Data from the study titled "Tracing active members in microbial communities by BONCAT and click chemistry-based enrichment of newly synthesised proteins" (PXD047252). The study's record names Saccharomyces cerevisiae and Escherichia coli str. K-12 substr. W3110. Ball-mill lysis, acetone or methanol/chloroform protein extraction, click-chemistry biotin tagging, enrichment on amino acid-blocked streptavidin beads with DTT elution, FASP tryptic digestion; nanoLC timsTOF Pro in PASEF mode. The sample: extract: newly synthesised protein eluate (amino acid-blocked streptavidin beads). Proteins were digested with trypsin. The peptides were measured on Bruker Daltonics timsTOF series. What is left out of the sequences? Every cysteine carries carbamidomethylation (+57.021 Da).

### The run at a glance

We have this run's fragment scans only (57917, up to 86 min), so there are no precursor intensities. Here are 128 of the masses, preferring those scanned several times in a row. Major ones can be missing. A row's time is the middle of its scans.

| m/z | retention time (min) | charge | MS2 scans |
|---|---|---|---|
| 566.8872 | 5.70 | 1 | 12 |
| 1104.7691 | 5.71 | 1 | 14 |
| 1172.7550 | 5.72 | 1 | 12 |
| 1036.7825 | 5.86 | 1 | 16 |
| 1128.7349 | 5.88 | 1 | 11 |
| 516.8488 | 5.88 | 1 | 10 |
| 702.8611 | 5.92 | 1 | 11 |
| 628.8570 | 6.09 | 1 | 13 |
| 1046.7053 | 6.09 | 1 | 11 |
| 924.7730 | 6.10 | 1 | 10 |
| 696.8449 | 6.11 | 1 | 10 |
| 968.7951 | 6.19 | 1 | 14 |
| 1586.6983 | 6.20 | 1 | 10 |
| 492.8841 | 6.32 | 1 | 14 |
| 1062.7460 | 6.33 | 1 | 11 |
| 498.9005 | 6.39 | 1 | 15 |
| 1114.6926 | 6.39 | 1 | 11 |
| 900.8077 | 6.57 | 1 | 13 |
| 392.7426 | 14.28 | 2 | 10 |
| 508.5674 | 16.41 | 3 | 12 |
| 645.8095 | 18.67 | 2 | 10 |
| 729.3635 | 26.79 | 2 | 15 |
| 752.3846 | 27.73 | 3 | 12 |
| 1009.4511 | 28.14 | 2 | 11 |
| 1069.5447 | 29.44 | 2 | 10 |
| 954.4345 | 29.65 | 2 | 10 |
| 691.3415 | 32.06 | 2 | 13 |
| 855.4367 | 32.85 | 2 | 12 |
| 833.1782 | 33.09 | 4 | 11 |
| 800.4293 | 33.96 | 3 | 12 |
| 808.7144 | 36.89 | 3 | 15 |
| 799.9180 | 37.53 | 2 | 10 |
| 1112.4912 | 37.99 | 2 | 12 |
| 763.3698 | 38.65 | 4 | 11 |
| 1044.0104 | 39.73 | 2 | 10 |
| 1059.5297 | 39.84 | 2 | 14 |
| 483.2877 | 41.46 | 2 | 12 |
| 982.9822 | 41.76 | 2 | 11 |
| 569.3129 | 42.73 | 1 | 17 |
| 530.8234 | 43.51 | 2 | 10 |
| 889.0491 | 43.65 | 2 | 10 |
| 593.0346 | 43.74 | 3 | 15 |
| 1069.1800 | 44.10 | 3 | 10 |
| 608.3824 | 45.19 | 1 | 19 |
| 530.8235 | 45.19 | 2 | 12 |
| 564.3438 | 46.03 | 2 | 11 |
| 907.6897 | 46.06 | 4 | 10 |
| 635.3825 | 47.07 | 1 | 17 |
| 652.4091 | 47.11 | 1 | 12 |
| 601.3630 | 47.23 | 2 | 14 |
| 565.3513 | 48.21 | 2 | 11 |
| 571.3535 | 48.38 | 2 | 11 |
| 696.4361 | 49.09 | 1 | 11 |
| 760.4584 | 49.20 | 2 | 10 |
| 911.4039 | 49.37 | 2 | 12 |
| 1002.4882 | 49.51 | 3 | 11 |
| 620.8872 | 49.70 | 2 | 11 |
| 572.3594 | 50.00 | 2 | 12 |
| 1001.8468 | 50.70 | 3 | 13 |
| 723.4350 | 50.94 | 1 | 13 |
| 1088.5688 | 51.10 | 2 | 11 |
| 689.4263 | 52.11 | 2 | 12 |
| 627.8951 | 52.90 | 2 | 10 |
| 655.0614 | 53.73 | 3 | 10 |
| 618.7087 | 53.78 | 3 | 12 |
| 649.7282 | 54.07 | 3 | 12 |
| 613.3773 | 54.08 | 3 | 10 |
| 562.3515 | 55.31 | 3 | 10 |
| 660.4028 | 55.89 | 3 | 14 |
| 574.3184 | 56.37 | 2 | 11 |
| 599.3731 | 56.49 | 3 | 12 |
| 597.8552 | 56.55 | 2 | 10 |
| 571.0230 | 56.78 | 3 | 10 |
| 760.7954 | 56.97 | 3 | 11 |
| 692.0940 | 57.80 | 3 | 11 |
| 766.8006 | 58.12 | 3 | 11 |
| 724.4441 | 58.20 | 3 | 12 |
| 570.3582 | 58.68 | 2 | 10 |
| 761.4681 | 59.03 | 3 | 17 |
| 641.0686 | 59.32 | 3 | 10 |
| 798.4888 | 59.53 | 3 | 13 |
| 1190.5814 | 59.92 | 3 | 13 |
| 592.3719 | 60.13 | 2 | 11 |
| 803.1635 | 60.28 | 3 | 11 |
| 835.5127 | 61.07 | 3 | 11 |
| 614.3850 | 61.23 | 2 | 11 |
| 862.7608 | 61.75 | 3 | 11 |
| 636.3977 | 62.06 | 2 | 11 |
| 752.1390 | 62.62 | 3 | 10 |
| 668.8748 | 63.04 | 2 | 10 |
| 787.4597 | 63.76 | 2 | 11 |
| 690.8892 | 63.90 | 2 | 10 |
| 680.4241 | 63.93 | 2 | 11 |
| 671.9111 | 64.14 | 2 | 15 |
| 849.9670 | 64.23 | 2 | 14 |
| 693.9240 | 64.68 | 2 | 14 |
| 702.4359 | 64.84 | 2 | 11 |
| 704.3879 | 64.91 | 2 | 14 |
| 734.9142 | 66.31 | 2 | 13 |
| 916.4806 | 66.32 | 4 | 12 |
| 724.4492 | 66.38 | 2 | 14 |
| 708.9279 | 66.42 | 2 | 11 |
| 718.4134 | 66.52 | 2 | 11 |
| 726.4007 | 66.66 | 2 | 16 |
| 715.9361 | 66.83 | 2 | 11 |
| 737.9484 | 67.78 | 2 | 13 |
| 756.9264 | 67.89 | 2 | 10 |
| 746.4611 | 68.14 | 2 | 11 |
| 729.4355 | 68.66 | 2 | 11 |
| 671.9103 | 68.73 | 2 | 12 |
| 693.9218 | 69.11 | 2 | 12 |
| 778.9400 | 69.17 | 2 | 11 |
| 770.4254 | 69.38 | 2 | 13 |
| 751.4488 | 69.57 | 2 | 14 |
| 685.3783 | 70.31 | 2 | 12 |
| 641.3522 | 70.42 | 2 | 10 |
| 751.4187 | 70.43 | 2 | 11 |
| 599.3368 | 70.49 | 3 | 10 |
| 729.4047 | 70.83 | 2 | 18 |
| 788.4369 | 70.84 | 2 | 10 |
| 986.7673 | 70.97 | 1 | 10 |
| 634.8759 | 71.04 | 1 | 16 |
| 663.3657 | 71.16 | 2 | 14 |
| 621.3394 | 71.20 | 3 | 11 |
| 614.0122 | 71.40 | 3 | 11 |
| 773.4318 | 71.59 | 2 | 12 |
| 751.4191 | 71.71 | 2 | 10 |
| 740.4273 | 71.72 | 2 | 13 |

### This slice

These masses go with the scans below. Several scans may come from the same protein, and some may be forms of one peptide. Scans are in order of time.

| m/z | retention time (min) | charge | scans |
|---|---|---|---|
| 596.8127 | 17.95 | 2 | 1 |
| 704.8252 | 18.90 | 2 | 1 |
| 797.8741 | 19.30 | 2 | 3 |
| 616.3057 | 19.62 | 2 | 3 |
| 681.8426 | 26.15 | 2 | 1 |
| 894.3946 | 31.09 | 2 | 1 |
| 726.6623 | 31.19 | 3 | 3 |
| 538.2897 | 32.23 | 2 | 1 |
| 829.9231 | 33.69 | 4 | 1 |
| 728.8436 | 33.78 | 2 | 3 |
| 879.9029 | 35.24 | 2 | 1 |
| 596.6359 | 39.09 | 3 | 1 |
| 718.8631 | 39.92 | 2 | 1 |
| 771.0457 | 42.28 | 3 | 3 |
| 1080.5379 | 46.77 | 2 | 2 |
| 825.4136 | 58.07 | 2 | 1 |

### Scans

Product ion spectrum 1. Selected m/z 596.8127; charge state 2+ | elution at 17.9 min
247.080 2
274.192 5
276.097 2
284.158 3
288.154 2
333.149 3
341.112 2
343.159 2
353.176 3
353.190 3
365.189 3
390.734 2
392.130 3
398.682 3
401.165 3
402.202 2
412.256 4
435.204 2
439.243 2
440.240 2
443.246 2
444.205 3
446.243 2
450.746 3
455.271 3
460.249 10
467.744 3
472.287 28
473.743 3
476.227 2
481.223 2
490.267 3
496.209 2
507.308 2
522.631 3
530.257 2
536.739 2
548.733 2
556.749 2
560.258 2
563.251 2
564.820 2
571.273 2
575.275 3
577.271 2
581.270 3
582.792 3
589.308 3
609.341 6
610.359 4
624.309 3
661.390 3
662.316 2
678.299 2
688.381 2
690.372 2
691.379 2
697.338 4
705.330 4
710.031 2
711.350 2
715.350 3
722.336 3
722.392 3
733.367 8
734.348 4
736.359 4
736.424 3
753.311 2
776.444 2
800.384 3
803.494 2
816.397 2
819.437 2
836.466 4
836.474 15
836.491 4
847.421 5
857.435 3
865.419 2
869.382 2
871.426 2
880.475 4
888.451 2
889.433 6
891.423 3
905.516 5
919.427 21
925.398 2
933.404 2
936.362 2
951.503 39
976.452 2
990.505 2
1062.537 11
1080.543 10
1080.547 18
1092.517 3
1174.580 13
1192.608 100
Labelled peaks: 1192.608 [precursor] | 919.427 [b8] | 460.249 [y4] | 733.367 [b6] | 889.433 [y8] | 274.192 [y2] | 715.350 [b6-H2O] | 575.275 [y5] | 662.316 [y6] | 871.426 [y8-H2O]
Peptide: FRNLSDGEVR
Estimated probability: 0.40
Source protein: Regulator of nucleoside diphosphate kinase (rnk, P0AFW6), if the peptide is right

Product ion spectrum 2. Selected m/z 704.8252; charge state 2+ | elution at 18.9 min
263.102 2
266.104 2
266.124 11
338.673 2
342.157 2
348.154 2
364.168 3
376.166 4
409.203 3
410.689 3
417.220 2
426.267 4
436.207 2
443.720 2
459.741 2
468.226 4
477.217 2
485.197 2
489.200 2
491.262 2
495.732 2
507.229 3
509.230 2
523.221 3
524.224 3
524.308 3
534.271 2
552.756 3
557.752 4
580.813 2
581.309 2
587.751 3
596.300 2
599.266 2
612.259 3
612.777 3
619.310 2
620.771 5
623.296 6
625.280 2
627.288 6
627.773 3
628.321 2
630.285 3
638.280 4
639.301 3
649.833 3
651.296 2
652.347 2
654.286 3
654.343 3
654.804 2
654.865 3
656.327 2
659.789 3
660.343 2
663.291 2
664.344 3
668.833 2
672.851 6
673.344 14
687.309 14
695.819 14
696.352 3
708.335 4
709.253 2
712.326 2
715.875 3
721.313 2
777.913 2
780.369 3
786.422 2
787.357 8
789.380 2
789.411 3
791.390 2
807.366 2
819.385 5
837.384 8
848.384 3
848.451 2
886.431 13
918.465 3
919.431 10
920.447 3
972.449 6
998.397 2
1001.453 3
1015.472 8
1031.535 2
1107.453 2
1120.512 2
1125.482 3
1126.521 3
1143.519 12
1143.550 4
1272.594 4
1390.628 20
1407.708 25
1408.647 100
Labelled peaks: 1408.647 [precursor] | 695.819 [precursor-H2O^2] | 886.431 [y8] | 1143.519 [y10] | 266.124 [b2] | 837.384 [b8] | 1015.472 [y9] | 787.357 [y7] | 627.288 [y11-H2O^2] | 819.385 [b8-H2O] | 376.166 [b3-H2O] | 1126.521 [y10-NH3] | 612.259 [y5-NH3] | 409.203 [y3] | 410.689 [b8-NH3^2] | 523.221 [b4] | 780.369 [b7] | 627.773 [y11-NH3^2] | 712.326 [y6-H2O] | 443.720 [y8^2]
Peptide: HQQEVGTGYFDK
Estimated probability: 0.99
Source protein: Isocitrate lyase (aceA, P0A9G6)

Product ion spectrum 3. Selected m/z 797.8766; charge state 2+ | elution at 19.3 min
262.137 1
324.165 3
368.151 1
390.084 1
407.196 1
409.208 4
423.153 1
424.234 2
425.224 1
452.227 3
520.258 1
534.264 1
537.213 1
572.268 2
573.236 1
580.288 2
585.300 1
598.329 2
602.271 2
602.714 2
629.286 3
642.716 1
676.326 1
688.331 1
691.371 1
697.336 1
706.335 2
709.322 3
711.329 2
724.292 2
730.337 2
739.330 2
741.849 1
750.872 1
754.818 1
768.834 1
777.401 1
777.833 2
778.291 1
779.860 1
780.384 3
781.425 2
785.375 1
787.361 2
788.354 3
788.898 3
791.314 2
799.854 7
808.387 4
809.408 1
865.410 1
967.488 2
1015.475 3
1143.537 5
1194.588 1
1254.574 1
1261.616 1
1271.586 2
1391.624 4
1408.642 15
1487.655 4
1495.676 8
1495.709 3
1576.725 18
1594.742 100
Compared with scan 2, this peptide measures about 186.10 Da heavier. The peaks in common include scan 2's y3, y7, y9 and y10. Moved by the same mass: scan 2's b2 to 452.227 (b4 here), b4 to 709.322 (b6 here).
Labelled peaks: 1594.742 [precursor] | 1408.642 [y12] | 1495.676 [y13] | 1143.537 [y10] | 409.208 [y3] | 1391.624 [y12-NH3] | 808.387 [b7] | 709.322 [b6] | 629.286 [y5] | 1015.475 [y9] | 452.227 [b4] | 324.165 [b3] | 730.337 [y6] | 572.268 [y4] | 787.361 [y7] | 580.288 [b5] | 1271.586 [y11] | 739.330 [y13-H2O^2] | 865.410 [b8] | 1254.574 [y11-NH3] | 262.137 [y2]
Peptide: VSHQQEVGTGYFDK
Estimated probability: 0.99
Source protein: Isocitrate lyase (aceA, P0A9G6)

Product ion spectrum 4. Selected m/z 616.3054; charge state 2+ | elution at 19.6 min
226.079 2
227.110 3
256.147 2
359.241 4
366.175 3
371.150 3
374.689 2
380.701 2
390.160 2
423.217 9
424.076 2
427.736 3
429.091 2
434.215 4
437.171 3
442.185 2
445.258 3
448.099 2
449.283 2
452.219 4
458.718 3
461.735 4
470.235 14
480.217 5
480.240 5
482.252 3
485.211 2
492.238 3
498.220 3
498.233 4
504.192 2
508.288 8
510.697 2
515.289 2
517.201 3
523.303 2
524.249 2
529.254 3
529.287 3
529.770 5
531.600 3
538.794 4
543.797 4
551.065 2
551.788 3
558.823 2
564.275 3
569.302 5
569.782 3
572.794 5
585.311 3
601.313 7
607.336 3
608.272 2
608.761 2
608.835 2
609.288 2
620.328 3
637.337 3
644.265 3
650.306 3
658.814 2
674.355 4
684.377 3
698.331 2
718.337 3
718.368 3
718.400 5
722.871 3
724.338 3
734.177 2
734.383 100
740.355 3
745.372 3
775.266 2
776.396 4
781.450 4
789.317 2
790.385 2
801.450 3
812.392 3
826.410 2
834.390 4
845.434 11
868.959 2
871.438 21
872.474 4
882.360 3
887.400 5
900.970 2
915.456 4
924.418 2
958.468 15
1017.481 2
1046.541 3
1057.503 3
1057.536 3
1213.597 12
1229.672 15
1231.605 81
Labelled peaks: 734.383 [y6] | 1231.605 [precursor] | 871.438 [y7] | 958.468 [y8] | 470.235 [a5] | 508.288 [y4] | 572.794 [y10^2] | 480.217 [b5-H2O] | 887.400 [b8] | 498.233 [b5] | 1057.503 [b10] | 724.338 [b7] | 1057.536 [y9] | 529.254 [b10^2] | 637.337 [y5] | 564.275 [y10-NH3^2]
Peptide: SSVSHPEYIGR
Estimated probability: 0.99
Source protein: Uncharacterized protein YbiB (ybiB, P30177)

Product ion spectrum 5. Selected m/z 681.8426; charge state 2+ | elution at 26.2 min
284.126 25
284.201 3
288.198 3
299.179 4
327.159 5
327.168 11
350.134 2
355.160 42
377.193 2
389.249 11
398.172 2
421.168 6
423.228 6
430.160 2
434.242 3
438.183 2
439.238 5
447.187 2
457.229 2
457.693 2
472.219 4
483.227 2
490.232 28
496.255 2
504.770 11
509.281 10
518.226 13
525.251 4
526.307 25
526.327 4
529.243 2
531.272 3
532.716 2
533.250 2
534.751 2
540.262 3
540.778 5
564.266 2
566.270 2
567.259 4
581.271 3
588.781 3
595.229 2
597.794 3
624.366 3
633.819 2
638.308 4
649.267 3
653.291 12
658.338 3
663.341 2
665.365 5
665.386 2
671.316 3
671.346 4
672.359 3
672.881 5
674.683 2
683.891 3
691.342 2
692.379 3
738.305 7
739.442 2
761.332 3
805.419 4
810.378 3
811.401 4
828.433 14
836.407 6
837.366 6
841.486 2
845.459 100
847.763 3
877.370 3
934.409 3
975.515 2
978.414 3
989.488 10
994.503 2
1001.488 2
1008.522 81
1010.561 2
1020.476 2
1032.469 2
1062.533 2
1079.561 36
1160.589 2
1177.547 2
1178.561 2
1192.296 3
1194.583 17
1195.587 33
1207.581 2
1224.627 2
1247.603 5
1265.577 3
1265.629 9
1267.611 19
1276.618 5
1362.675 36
Labelled peaks: 845.459 [y7] | 1008.522 [y8] | 355.160 [b4] | 1362.675 [precursor] | 1079.561 [y9] | 284.126 [b3] | 526.307 [y4] | 1194.583 [y10] | 828.433 [y7-NH3] | 518.226 [b5] | 327.168 [a4] | 504.770 [y8^2] | 389.249 [y3] | 509.281 [y4-NH3] | 1265.629 [y11] | 738.305 [b7] | 421.168 [ADAY internal] | 423.228 [y7^2] | 837.366 [b8] | 1247.603 [y11-H2O] | 665.365 [y6-NH3] | 531.272 [y9-H2O^2] | 288.198 [y2] | 597.794 [y10^2] | 350.134 [DAY internal] | 398.172 [AYY internal] | 496.255 [y8-NH3^2] | 1178.561 [y10-NH3+i] | 529.243 [b10-H2O^2] | 1062.533 [y9-NH3] | 1177.547 [y10-NH3]
Peptide: PADAYYGVHTLR
Estimated probability: 0.99
Source protein: Aspartate ammonia-lyase (aspA, Q8XDS0)

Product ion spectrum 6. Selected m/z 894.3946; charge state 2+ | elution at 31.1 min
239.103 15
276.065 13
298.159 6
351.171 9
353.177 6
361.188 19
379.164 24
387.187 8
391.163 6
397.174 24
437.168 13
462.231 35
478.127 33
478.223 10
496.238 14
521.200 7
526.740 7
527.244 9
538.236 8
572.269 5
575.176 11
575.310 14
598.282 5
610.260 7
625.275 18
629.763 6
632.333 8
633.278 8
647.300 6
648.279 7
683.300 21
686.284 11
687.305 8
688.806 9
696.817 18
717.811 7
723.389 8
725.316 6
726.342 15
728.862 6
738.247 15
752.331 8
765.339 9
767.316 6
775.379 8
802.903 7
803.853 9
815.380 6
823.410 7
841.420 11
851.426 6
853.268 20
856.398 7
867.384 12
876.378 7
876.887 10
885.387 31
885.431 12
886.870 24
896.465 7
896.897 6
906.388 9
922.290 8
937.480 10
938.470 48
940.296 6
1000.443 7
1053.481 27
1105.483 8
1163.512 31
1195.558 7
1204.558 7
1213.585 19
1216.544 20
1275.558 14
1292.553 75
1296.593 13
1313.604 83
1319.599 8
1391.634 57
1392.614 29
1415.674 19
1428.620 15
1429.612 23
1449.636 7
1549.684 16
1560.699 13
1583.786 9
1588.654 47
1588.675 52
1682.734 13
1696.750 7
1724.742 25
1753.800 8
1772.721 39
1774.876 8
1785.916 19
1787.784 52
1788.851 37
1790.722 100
Labelled peaks: 1292.553 [b11] | 1391.634 [b12] | 1588.675 [b15-H2O] | 1787.784 [precursor] | 1163.512 [b10] | 885.387 [precursor-H2O^2] | 397.174 [y4] | 379.164 [y4-H2O] | 683.300 [b6] | 625.275 [y6] | 1549.684 [b14] | 239.103 [y2] | 496.238 [y5] | 437.168 [b4] | 478.223 [y5-H2O] | 803.853 [b15^2] | 687.305 [b12-H2O^2] | 387.187 [EVGT internal] | 752.331 [b7-H2O] | 1105.483 [y10] | 1000.443 [y9-H2O] | 1204.558 [y11]
Peptide: DGYTFVSHQQEVGTGY
Estimated probability: 0.99
Source protein: Isocitrate lyase (aceA, P0A9G6)

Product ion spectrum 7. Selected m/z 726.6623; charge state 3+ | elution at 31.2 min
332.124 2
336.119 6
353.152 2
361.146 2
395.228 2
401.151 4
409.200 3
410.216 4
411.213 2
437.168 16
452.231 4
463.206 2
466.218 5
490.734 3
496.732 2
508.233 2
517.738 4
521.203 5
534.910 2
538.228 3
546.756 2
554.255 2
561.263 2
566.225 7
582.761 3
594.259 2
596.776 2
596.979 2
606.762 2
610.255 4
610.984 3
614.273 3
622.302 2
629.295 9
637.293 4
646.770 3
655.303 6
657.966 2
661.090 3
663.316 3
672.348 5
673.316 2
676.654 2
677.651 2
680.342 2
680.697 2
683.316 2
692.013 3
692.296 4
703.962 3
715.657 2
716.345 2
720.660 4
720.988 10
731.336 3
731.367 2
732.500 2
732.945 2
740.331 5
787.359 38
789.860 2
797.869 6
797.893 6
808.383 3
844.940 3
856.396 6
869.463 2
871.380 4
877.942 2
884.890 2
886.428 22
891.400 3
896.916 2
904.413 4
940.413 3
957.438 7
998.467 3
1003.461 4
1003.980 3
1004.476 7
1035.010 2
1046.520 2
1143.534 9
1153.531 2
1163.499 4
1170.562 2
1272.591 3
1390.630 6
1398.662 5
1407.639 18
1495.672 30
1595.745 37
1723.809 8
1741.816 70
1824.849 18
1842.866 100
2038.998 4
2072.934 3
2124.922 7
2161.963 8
Compared with scan 6, this peptide measures about 390.19 Da heavier. Shared peaks include scan 6's b4, b6 and b10. Moved by the same mass: that scan's y2 to 629.295 (y5 here), y4 to 787.359 (y7 here), y5 to 886.428 (y8 here), y10 to 1495.672 (y13 here).
Labelled peaks: 1842.866 [y16] | 1741.816 [y15] | 787.359 [y7] | 1495.672 [y13] | 886.428 [y8] | 1824.849 [y16-H2O] | 437.168 [b4] | 720.988 [precursor-NH3^3] | 629.295 [y5] | 1143.534 [y10] | 1723.809 [y15-H2O] | 566.225 [b5-H2O] | 336.119 [b3] | 655.303 [a6] | 1390.630 [y12-H2O] | 797.869 [y14^2] | 1163.499 [b10] | 1003.461 [y17^2] | 720.660 [precursor-H2O^3] | 646.770 [b11^2] | 554.255 [y4-H2O] | 683.316 [b6] | 508.233 [y9^2]
Peptide: DGYTFVSHQQEVGTGYFDK
Estimated probability: 0.99
Source protein: Isocitrate lyase (aceA, P0A9G6)

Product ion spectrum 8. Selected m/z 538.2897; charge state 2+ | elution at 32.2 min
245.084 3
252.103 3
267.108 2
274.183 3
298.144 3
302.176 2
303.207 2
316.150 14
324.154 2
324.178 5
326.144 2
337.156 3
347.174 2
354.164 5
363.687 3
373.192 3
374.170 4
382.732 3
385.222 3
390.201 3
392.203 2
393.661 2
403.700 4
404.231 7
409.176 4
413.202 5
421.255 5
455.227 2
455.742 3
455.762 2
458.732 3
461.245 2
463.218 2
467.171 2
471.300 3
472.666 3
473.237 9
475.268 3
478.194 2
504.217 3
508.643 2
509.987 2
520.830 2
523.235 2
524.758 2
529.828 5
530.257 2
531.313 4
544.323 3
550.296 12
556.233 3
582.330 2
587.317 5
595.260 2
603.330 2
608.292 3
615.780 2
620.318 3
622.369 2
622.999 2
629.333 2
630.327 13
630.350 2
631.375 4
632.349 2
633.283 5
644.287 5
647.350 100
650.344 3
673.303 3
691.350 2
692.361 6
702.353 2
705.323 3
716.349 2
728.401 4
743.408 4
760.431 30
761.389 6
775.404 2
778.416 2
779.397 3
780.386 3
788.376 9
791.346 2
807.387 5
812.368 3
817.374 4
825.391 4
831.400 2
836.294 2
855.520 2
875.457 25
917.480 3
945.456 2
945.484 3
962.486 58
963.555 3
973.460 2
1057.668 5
Labelled peaks: 647.350 [y5] | 962.486 [y8] | 760.431 [y6] | 875.457 [y7] | 316.150 [b3] | 630.327 [y5-NH3] | 550.296 [y4] | 473.237 [y8-NH3^2] | 404.231 [y3-NH3] | 413.202 [SDIP internal] | 324.178 [y5^2] | 421.255 [y3] | 374.170 [PEF internal] | 743.408 [y6-NH3] | 274.183 [y2] | 298.144 [b3-H2O] | 629.333 [y5-H2O] | 945.456 [y8-NH3]
Peptide: ISDIPEFVR
Estimated probability: 0.99
Source protein: Aspartate ammonia-lyase (aspA, Q8XDS0)

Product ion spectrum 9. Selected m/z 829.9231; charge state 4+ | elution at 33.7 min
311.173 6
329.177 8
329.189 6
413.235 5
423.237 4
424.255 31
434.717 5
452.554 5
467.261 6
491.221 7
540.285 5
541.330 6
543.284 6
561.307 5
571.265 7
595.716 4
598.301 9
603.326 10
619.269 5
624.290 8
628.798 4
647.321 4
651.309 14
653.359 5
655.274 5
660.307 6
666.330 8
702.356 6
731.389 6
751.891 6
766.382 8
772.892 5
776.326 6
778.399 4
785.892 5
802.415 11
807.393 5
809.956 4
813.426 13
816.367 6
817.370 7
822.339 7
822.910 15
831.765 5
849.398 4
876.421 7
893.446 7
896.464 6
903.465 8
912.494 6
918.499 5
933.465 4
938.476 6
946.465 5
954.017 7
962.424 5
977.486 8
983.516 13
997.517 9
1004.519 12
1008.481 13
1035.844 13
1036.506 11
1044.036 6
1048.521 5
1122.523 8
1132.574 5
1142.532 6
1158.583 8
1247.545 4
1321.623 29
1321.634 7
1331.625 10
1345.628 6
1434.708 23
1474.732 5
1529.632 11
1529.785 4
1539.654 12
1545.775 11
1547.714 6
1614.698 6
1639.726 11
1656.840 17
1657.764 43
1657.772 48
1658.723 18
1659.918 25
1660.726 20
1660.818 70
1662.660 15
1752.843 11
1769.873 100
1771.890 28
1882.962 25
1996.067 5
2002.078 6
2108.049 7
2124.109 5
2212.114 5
Labelled peaks: 1769.873 [y15] | 1321.623 [b12] | 1882.962 [y16] | 1434.708 [b13] | 1004.519 [y8] | 1752.843 [y15-NH3] | 802.415 [y6] | 603.326 [y4] | 977.486 [b8] | 903.465 [y7] | 2108.049 [y18-NH3] | 1345.628 [y11] | 731.389 [y5] | 1044.036 [b19^2] | 2212.114 [y19] | 1996.067 [y17] | 772.892 [y13^2] | 1048.521 [b9] | 933.465 [y16-NH3^2] | 1529.785 [b14-H2O]
Peptide: VLYEKQDTAGSELLPQAKDPETTAQWIER
Estimated probability: 0.99
Source protein: Uncharacterized protein YbiB (ybiB, P30177)

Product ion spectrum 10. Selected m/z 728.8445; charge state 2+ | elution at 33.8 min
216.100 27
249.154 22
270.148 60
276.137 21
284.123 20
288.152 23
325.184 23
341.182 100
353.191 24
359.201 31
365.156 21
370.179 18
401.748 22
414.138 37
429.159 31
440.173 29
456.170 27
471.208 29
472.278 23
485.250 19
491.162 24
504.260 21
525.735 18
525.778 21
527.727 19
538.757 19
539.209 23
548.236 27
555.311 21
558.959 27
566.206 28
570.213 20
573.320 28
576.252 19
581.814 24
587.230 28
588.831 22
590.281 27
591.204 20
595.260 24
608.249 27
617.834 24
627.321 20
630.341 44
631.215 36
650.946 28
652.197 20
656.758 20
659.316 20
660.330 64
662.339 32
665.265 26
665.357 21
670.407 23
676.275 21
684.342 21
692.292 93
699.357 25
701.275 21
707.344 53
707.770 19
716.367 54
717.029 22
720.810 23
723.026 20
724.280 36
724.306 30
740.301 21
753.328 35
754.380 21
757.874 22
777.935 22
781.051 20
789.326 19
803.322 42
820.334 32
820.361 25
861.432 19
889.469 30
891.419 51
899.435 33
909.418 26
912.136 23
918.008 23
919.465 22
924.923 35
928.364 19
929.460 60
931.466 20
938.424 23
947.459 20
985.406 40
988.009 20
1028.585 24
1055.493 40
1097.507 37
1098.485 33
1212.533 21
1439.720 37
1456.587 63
Labelled peaks: 341.182 [b4-H2O] | 929.460 [b10-H2O] | 270.148 [b3-H2O] | 630.341 [b7] | 985.406 [y9] | 1098.485 [y10] | 573.320 [b6] | 699.357 [b8-H2O] | 288.152 [b3] | 472.278 [b5] | 919.465 [a10] | 555.311 [b6-H2O] | 740.301 [y6] | 947.459 [b10]
Peptide: SVTALTGSTEESQF
Estimated probability: 0.99
Source protein: Isocitrate lyase (aceA, P0A9G6)

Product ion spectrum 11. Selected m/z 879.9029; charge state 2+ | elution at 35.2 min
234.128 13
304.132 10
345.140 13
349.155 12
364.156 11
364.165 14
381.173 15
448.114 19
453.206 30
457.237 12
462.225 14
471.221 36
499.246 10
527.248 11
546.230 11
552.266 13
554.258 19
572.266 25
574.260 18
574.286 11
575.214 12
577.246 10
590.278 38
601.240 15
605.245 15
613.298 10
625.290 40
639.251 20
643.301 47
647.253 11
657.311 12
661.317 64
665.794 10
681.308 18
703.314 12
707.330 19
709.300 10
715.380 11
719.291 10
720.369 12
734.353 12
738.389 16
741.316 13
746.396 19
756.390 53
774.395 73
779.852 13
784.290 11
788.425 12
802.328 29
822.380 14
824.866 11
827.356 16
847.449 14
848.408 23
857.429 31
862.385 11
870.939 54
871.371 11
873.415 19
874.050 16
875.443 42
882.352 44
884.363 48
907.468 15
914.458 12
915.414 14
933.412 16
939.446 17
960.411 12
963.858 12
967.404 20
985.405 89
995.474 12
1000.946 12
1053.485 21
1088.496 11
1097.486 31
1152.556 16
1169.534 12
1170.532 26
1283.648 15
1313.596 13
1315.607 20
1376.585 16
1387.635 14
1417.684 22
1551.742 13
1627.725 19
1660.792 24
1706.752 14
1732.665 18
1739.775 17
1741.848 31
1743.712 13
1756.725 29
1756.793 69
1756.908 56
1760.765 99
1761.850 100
Against scan 10, this peptide measures about 302.12 Da heavier. Recurring here: that scan's y9. Shifted by that mass: that scan's b3 to 590.278 (b7 here), b5 to 774.395 (b9 here), b6 to 875.443 (b10 here).
Labelled peaks: 985.405 [y9] | 774.395 [b9] | 661.317 [b8] | 756.390 [b9-H2O] | 884.363 [y8] | 643.301 [b8-H2O] | 875.443 [b10] | 590.278 [b7] | 471.221 [b6-H2O] | 857.429 [b10-H2O] | 572.266 [b7-H2O] | 639.251 [y5] | 967.404 [y9-H2O] | 1627.725 [y16-NH3] | 827.356 [y7] | 381.173 [y3] | 847.449 [a10] | 345.140 [ESQ internal] | 1169.534 [y11] | 914.458 [b11-H2O] | 364.156 [y3-NH3]
Peptide: GGTSSVTALTGSTEESQF
Estimated probability: 0.90
Source protein: Isocitrate lyase (aceA, P0A9G6)

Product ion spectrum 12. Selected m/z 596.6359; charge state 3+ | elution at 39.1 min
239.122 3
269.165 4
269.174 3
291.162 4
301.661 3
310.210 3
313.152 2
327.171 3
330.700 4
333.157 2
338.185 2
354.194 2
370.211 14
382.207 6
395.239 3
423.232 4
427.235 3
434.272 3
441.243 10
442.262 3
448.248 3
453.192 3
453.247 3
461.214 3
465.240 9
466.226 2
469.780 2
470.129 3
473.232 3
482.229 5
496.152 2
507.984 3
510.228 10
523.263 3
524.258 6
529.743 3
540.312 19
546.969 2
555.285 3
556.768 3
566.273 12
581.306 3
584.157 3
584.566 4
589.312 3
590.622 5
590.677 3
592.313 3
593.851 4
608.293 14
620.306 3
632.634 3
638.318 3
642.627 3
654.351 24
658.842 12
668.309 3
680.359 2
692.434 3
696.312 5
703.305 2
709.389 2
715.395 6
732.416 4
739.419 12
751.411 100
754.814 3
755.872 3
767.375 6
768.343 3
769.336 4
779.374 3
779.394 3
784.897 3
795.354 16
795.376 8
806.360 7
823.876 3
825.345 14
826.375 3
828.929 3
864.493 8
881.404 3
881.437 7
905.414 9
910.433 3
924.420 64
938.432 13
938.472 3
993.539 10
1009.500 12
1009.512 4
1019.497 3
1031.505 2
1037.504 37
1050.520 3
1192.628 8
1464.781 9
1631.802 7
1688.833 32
Labelled peaks: 751.411 [y8] | 924.420 [b8] | 1037.504 [b9] | 1688.833 [y16] | 654.351 [y7] | 540.312 [y5] | 370.211 [y3] | 566.273 [IHWE internal] | 658.842 [y12^2] | 441.243 [y4] | 993.539 [y10] | 864.493 [y9] | 795.376 [b7] | 1631.802 [y15] | 382.207 [PGGVA internal] | 524.258 [SIHW internal] | 1009.512 [a9] | 269.165 [y2] | 423.232 [y4-H2O] | 1019.497 [b9-H2O] | 581.306 [y11-H2O^2]
Peptide: VGDSIHWELPGGVATHL
Estimated probability: 0.99
Source protein: Regulator of nucleoside diphosphate kinase (rnk, P0AFW6)

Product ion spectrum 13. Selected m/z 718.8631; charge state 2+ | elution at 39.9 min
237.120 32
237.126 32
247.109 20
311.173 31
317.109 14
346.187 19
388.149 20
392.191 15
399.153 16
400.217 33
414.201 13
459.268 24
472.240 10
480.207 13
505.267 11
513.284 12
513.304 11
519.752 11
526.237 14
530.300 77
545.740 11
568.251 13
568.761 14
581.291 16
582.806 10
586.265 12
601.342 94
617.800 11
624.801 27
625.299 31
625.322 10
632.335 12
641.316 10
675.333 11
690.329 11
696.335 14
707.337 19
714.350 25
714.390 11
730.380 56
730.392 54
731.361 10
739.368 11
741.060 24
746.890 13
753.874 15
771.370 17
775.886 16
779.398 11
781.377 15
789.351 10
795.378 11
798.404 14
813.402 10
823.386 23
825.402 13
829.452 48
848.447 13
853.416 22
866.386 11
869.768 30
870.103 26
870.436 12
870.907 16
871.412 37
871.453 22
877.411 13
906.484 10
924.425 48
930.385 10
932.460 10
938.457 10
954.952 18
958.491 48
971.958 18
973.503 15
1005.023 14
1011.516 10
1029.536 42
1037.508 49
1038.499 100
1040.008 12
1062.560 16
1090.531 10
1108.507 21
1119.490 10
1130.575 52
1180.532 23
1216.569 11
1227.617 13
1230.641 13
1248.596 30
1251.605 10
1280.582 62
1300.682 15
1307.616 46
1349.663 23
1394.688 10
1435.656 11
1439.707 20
Relative to scan 12, the neutral mass is about 351.17 Da lighter. Shared peaks include scan 12's b7, b8 and b9.
Labelled peaks: 1037.508 [b9] | 924.425 [b8] | 400.217 [y5] | 625.299 [b12^2+i] | 1248.596 [b12] | 624.801 [b12^2] | 513.304 [y6] | 795.378 [b7] | 472.240 [b5]
Peptide: VGDSIHWELPGGVA
Estimated probability: 0.65
Source protein: Regulator of nucleoside diphosphate kinase (rnk, P0AFW6), if the peptide is right

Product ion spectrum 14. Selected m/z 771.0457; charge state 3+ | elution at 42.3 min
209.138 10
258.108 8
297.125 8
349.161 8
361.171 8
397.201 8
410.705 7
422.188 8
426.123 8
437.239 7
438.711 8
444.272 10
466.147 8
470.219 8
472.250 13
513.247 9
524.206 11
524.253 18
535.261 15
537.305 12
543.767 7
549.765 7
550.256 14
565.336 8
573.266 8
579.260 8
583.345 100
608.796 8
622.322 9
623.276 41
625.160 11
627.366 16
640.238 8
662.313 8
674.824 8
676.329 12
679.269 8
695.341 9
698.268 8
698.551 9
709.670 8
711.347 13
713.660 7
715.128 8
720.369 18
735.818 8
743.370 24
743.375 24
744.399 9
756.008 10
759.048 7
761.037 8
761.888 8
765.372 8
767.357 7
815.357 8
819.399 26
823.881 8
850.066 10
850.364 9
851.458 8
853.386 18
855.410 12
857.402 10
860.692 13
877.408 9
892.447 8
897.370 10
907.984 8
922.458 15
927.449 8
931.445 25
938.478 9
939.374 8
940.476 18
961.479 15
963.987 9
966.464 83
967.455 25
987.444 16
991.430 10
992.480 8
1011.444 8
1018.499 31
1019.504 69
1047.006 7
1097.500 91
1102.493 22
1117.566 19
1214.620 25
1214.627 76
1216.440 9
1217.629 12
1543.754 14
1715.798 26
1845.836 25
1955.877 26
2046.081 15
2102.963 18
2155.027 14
Labelled peaks: 583.345 [y5] | 1097.500 [b9] | 966.464 [b8] | 1214.627 [y11] | 623.276 [b5] | 1018.499 [y9] | 819.399 [b7] | 743.375 [y6] | 1117.566 [y10] | 961.479 [y8] | 711.347 [b13^2] | 565.336 [y5-H2O] | 765.372 [precursor-NH3^3] | 437.239 [PPLE internal]
Peptide: LDEHQPVFMPVGAFCPPLEK
Estimated probability: 0.99
Source protein: Uncharacterized protein YbiB (ybiB, P30177)

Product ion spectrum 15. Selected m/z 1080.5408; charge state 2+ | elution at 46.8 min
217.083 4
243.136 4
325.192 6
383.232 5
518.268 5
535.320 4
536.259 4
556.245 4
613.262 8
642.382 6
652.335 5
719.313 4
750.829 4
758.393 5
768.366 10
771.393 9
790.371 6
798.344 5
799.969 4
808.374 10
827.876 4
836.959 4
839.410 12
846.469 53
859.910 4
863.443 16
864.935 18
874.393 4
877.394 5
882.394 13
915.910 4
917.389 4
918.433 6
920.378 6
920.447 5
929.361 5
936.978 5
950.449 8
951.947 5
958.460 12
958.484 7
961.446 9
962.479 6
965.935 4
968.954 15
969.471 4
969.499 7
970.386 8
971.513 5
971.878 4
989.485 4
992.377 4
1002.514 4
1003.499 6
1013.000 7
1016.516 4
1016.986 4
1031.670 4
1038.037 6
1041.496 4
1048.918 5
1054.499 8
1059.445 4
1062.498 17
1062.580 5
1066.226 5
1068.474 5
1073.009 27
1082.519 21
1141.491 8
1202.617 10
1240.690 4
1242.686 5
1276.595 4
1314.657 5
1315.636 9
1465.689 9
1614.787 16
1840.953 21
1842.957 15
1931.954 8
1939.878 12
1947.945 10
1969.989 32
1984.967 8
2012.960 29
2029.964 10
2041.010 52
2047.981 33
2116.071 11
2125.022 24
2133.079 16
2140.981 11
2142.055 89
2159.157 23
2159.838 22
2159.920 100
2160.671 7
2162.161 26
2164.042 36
Labelled peaks: 846.469 [b8] | 2041.010 [b19] | 1969.989 [b18] | 1840.953 [b17] | 1614.787 [b15] | 1202.617 [b11] | 958.484 [y9] | 642.382 [b6] | 790.371 [y7]
Peptide: KLAEVTGFPCVPAEDLIEAT
Estimated probability: 0.50
Source protein: Aspartate ammonia-lyase (aspA, Q8XDS0), if the peptide is right

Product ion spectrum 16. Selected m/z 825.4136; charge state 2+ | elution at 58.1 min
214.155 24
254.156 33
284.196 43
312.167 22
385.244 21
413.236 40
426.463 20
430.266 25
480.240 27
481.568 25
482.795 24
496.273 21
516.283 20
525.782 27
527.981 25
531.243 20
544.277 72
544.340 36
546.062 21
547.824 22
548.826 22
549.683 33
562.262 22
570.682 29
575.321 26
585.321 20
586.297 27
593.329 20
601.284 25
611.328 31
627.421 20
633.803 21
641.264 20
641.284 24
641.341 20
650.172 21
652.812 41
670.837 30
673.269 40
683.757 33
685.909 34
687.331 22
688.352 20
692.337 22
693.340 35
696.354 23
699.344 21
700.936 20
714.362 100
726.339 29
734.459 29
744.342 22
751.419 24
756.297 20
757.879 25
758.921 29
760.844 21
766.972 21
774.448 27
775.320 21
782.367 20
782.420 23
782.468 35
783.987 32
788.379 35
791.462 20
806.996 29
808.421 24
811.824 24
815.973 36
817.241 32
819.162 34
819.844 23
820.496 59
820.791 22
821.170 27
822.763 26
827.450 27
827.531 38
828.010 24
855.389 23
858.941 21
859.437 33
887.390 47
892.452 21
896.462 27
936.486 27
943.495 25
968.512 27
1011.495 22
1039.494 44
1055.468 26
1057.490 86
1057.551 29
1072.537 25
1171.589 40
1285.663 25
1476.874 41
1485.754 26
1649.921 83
Labelled peaks: 714.362 [b7] | 1057.490 [b10] | 1039.494 [b10-H2O] | 284.196 [b3] | 480.240 [y4] | 827.450 [b8] | 575.321 [y5-H2O] | 1485.754 [b14-H2O] | 696.354 [b7-H2O] | 385.244 [b4] | 496.273 [b5-H2O] | 585.321 [b6] | 593.329 [y5]
Peptide: GLLTEAELDDIFSVQ
Estimated probability: 0.99
Source protein: Aspartate ammonia-lyase (aspA, Q8XDS0)

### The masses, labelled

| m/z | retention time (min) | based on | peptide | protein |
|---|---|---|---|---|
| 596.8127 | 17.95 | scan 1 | FRNLSDGEVR (only a guess) | rnk, if the peptide is right |
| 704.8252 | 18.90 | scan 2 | HQQEVGTGYFDK | aceA |
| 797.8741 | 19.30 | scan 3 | VSHQQEVGTGYFDK | aceA |
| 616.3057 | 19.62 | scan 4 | SSVSHPEYIGR | ybiB |
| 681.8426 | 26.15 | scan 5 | PADAYYGVHTLR | aspA |
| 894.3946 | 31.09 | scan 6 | DGYTFVSHQQEVGTGY | aceA |
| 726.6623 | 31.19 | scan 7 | DGYTFVSHQQEVGTGYFDK | aceA |
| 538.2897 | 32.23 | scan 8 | ISDIPEFVR | aspA |
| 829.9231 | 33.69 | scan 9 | VLYEKQDTAGSELLPQAKDPETTAQWIER | ybiB |
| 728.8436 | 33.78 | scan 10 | SVTALTGSTEESQF | aceA |
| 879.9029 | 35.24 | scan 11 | GGTSSVTALTGSTEESQF | aceA |
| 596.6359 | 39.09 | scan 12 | VGDSIHWELPGGVATHL | rnk |
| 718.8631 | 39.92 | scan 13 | VGDSIHWELPGGVA (uncertain) | rnk, if the peptide is right |
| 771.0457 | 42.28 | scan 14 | LDEHQPVFMPVGAFCPPLEK | ybiB |
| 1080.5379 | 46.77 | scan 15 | KLAEVTGFPCVPAEDLIEAT (only a guess) | aspA, if the peptide is right |
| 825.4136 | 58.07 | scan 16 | GLLTEAELDDIFSVQ | aspA |

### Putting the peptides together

- Scans 2, 3, 6, 7, 10 and 11: 6 peptides of Isocitrate lyase (aceA, P0A9G6). These scans cover residues 392-410 and 417-434 of its 434 residues.
- Scans 4, 9 and 14: 3 peptides of Uncharacterized protein YbiB (ybiB, P30177). These scans cover residues 148-167, 200-210 and 252-280 of its 320 residues.
- Scans 5, 8 and 16: 3 peptides of Aspartate ammonia-lyase (aspA, Q8XDS0). These scans cover residues 18-29, 41-49 and 446-460 of its 478 residues. Scan 15 may belong here too.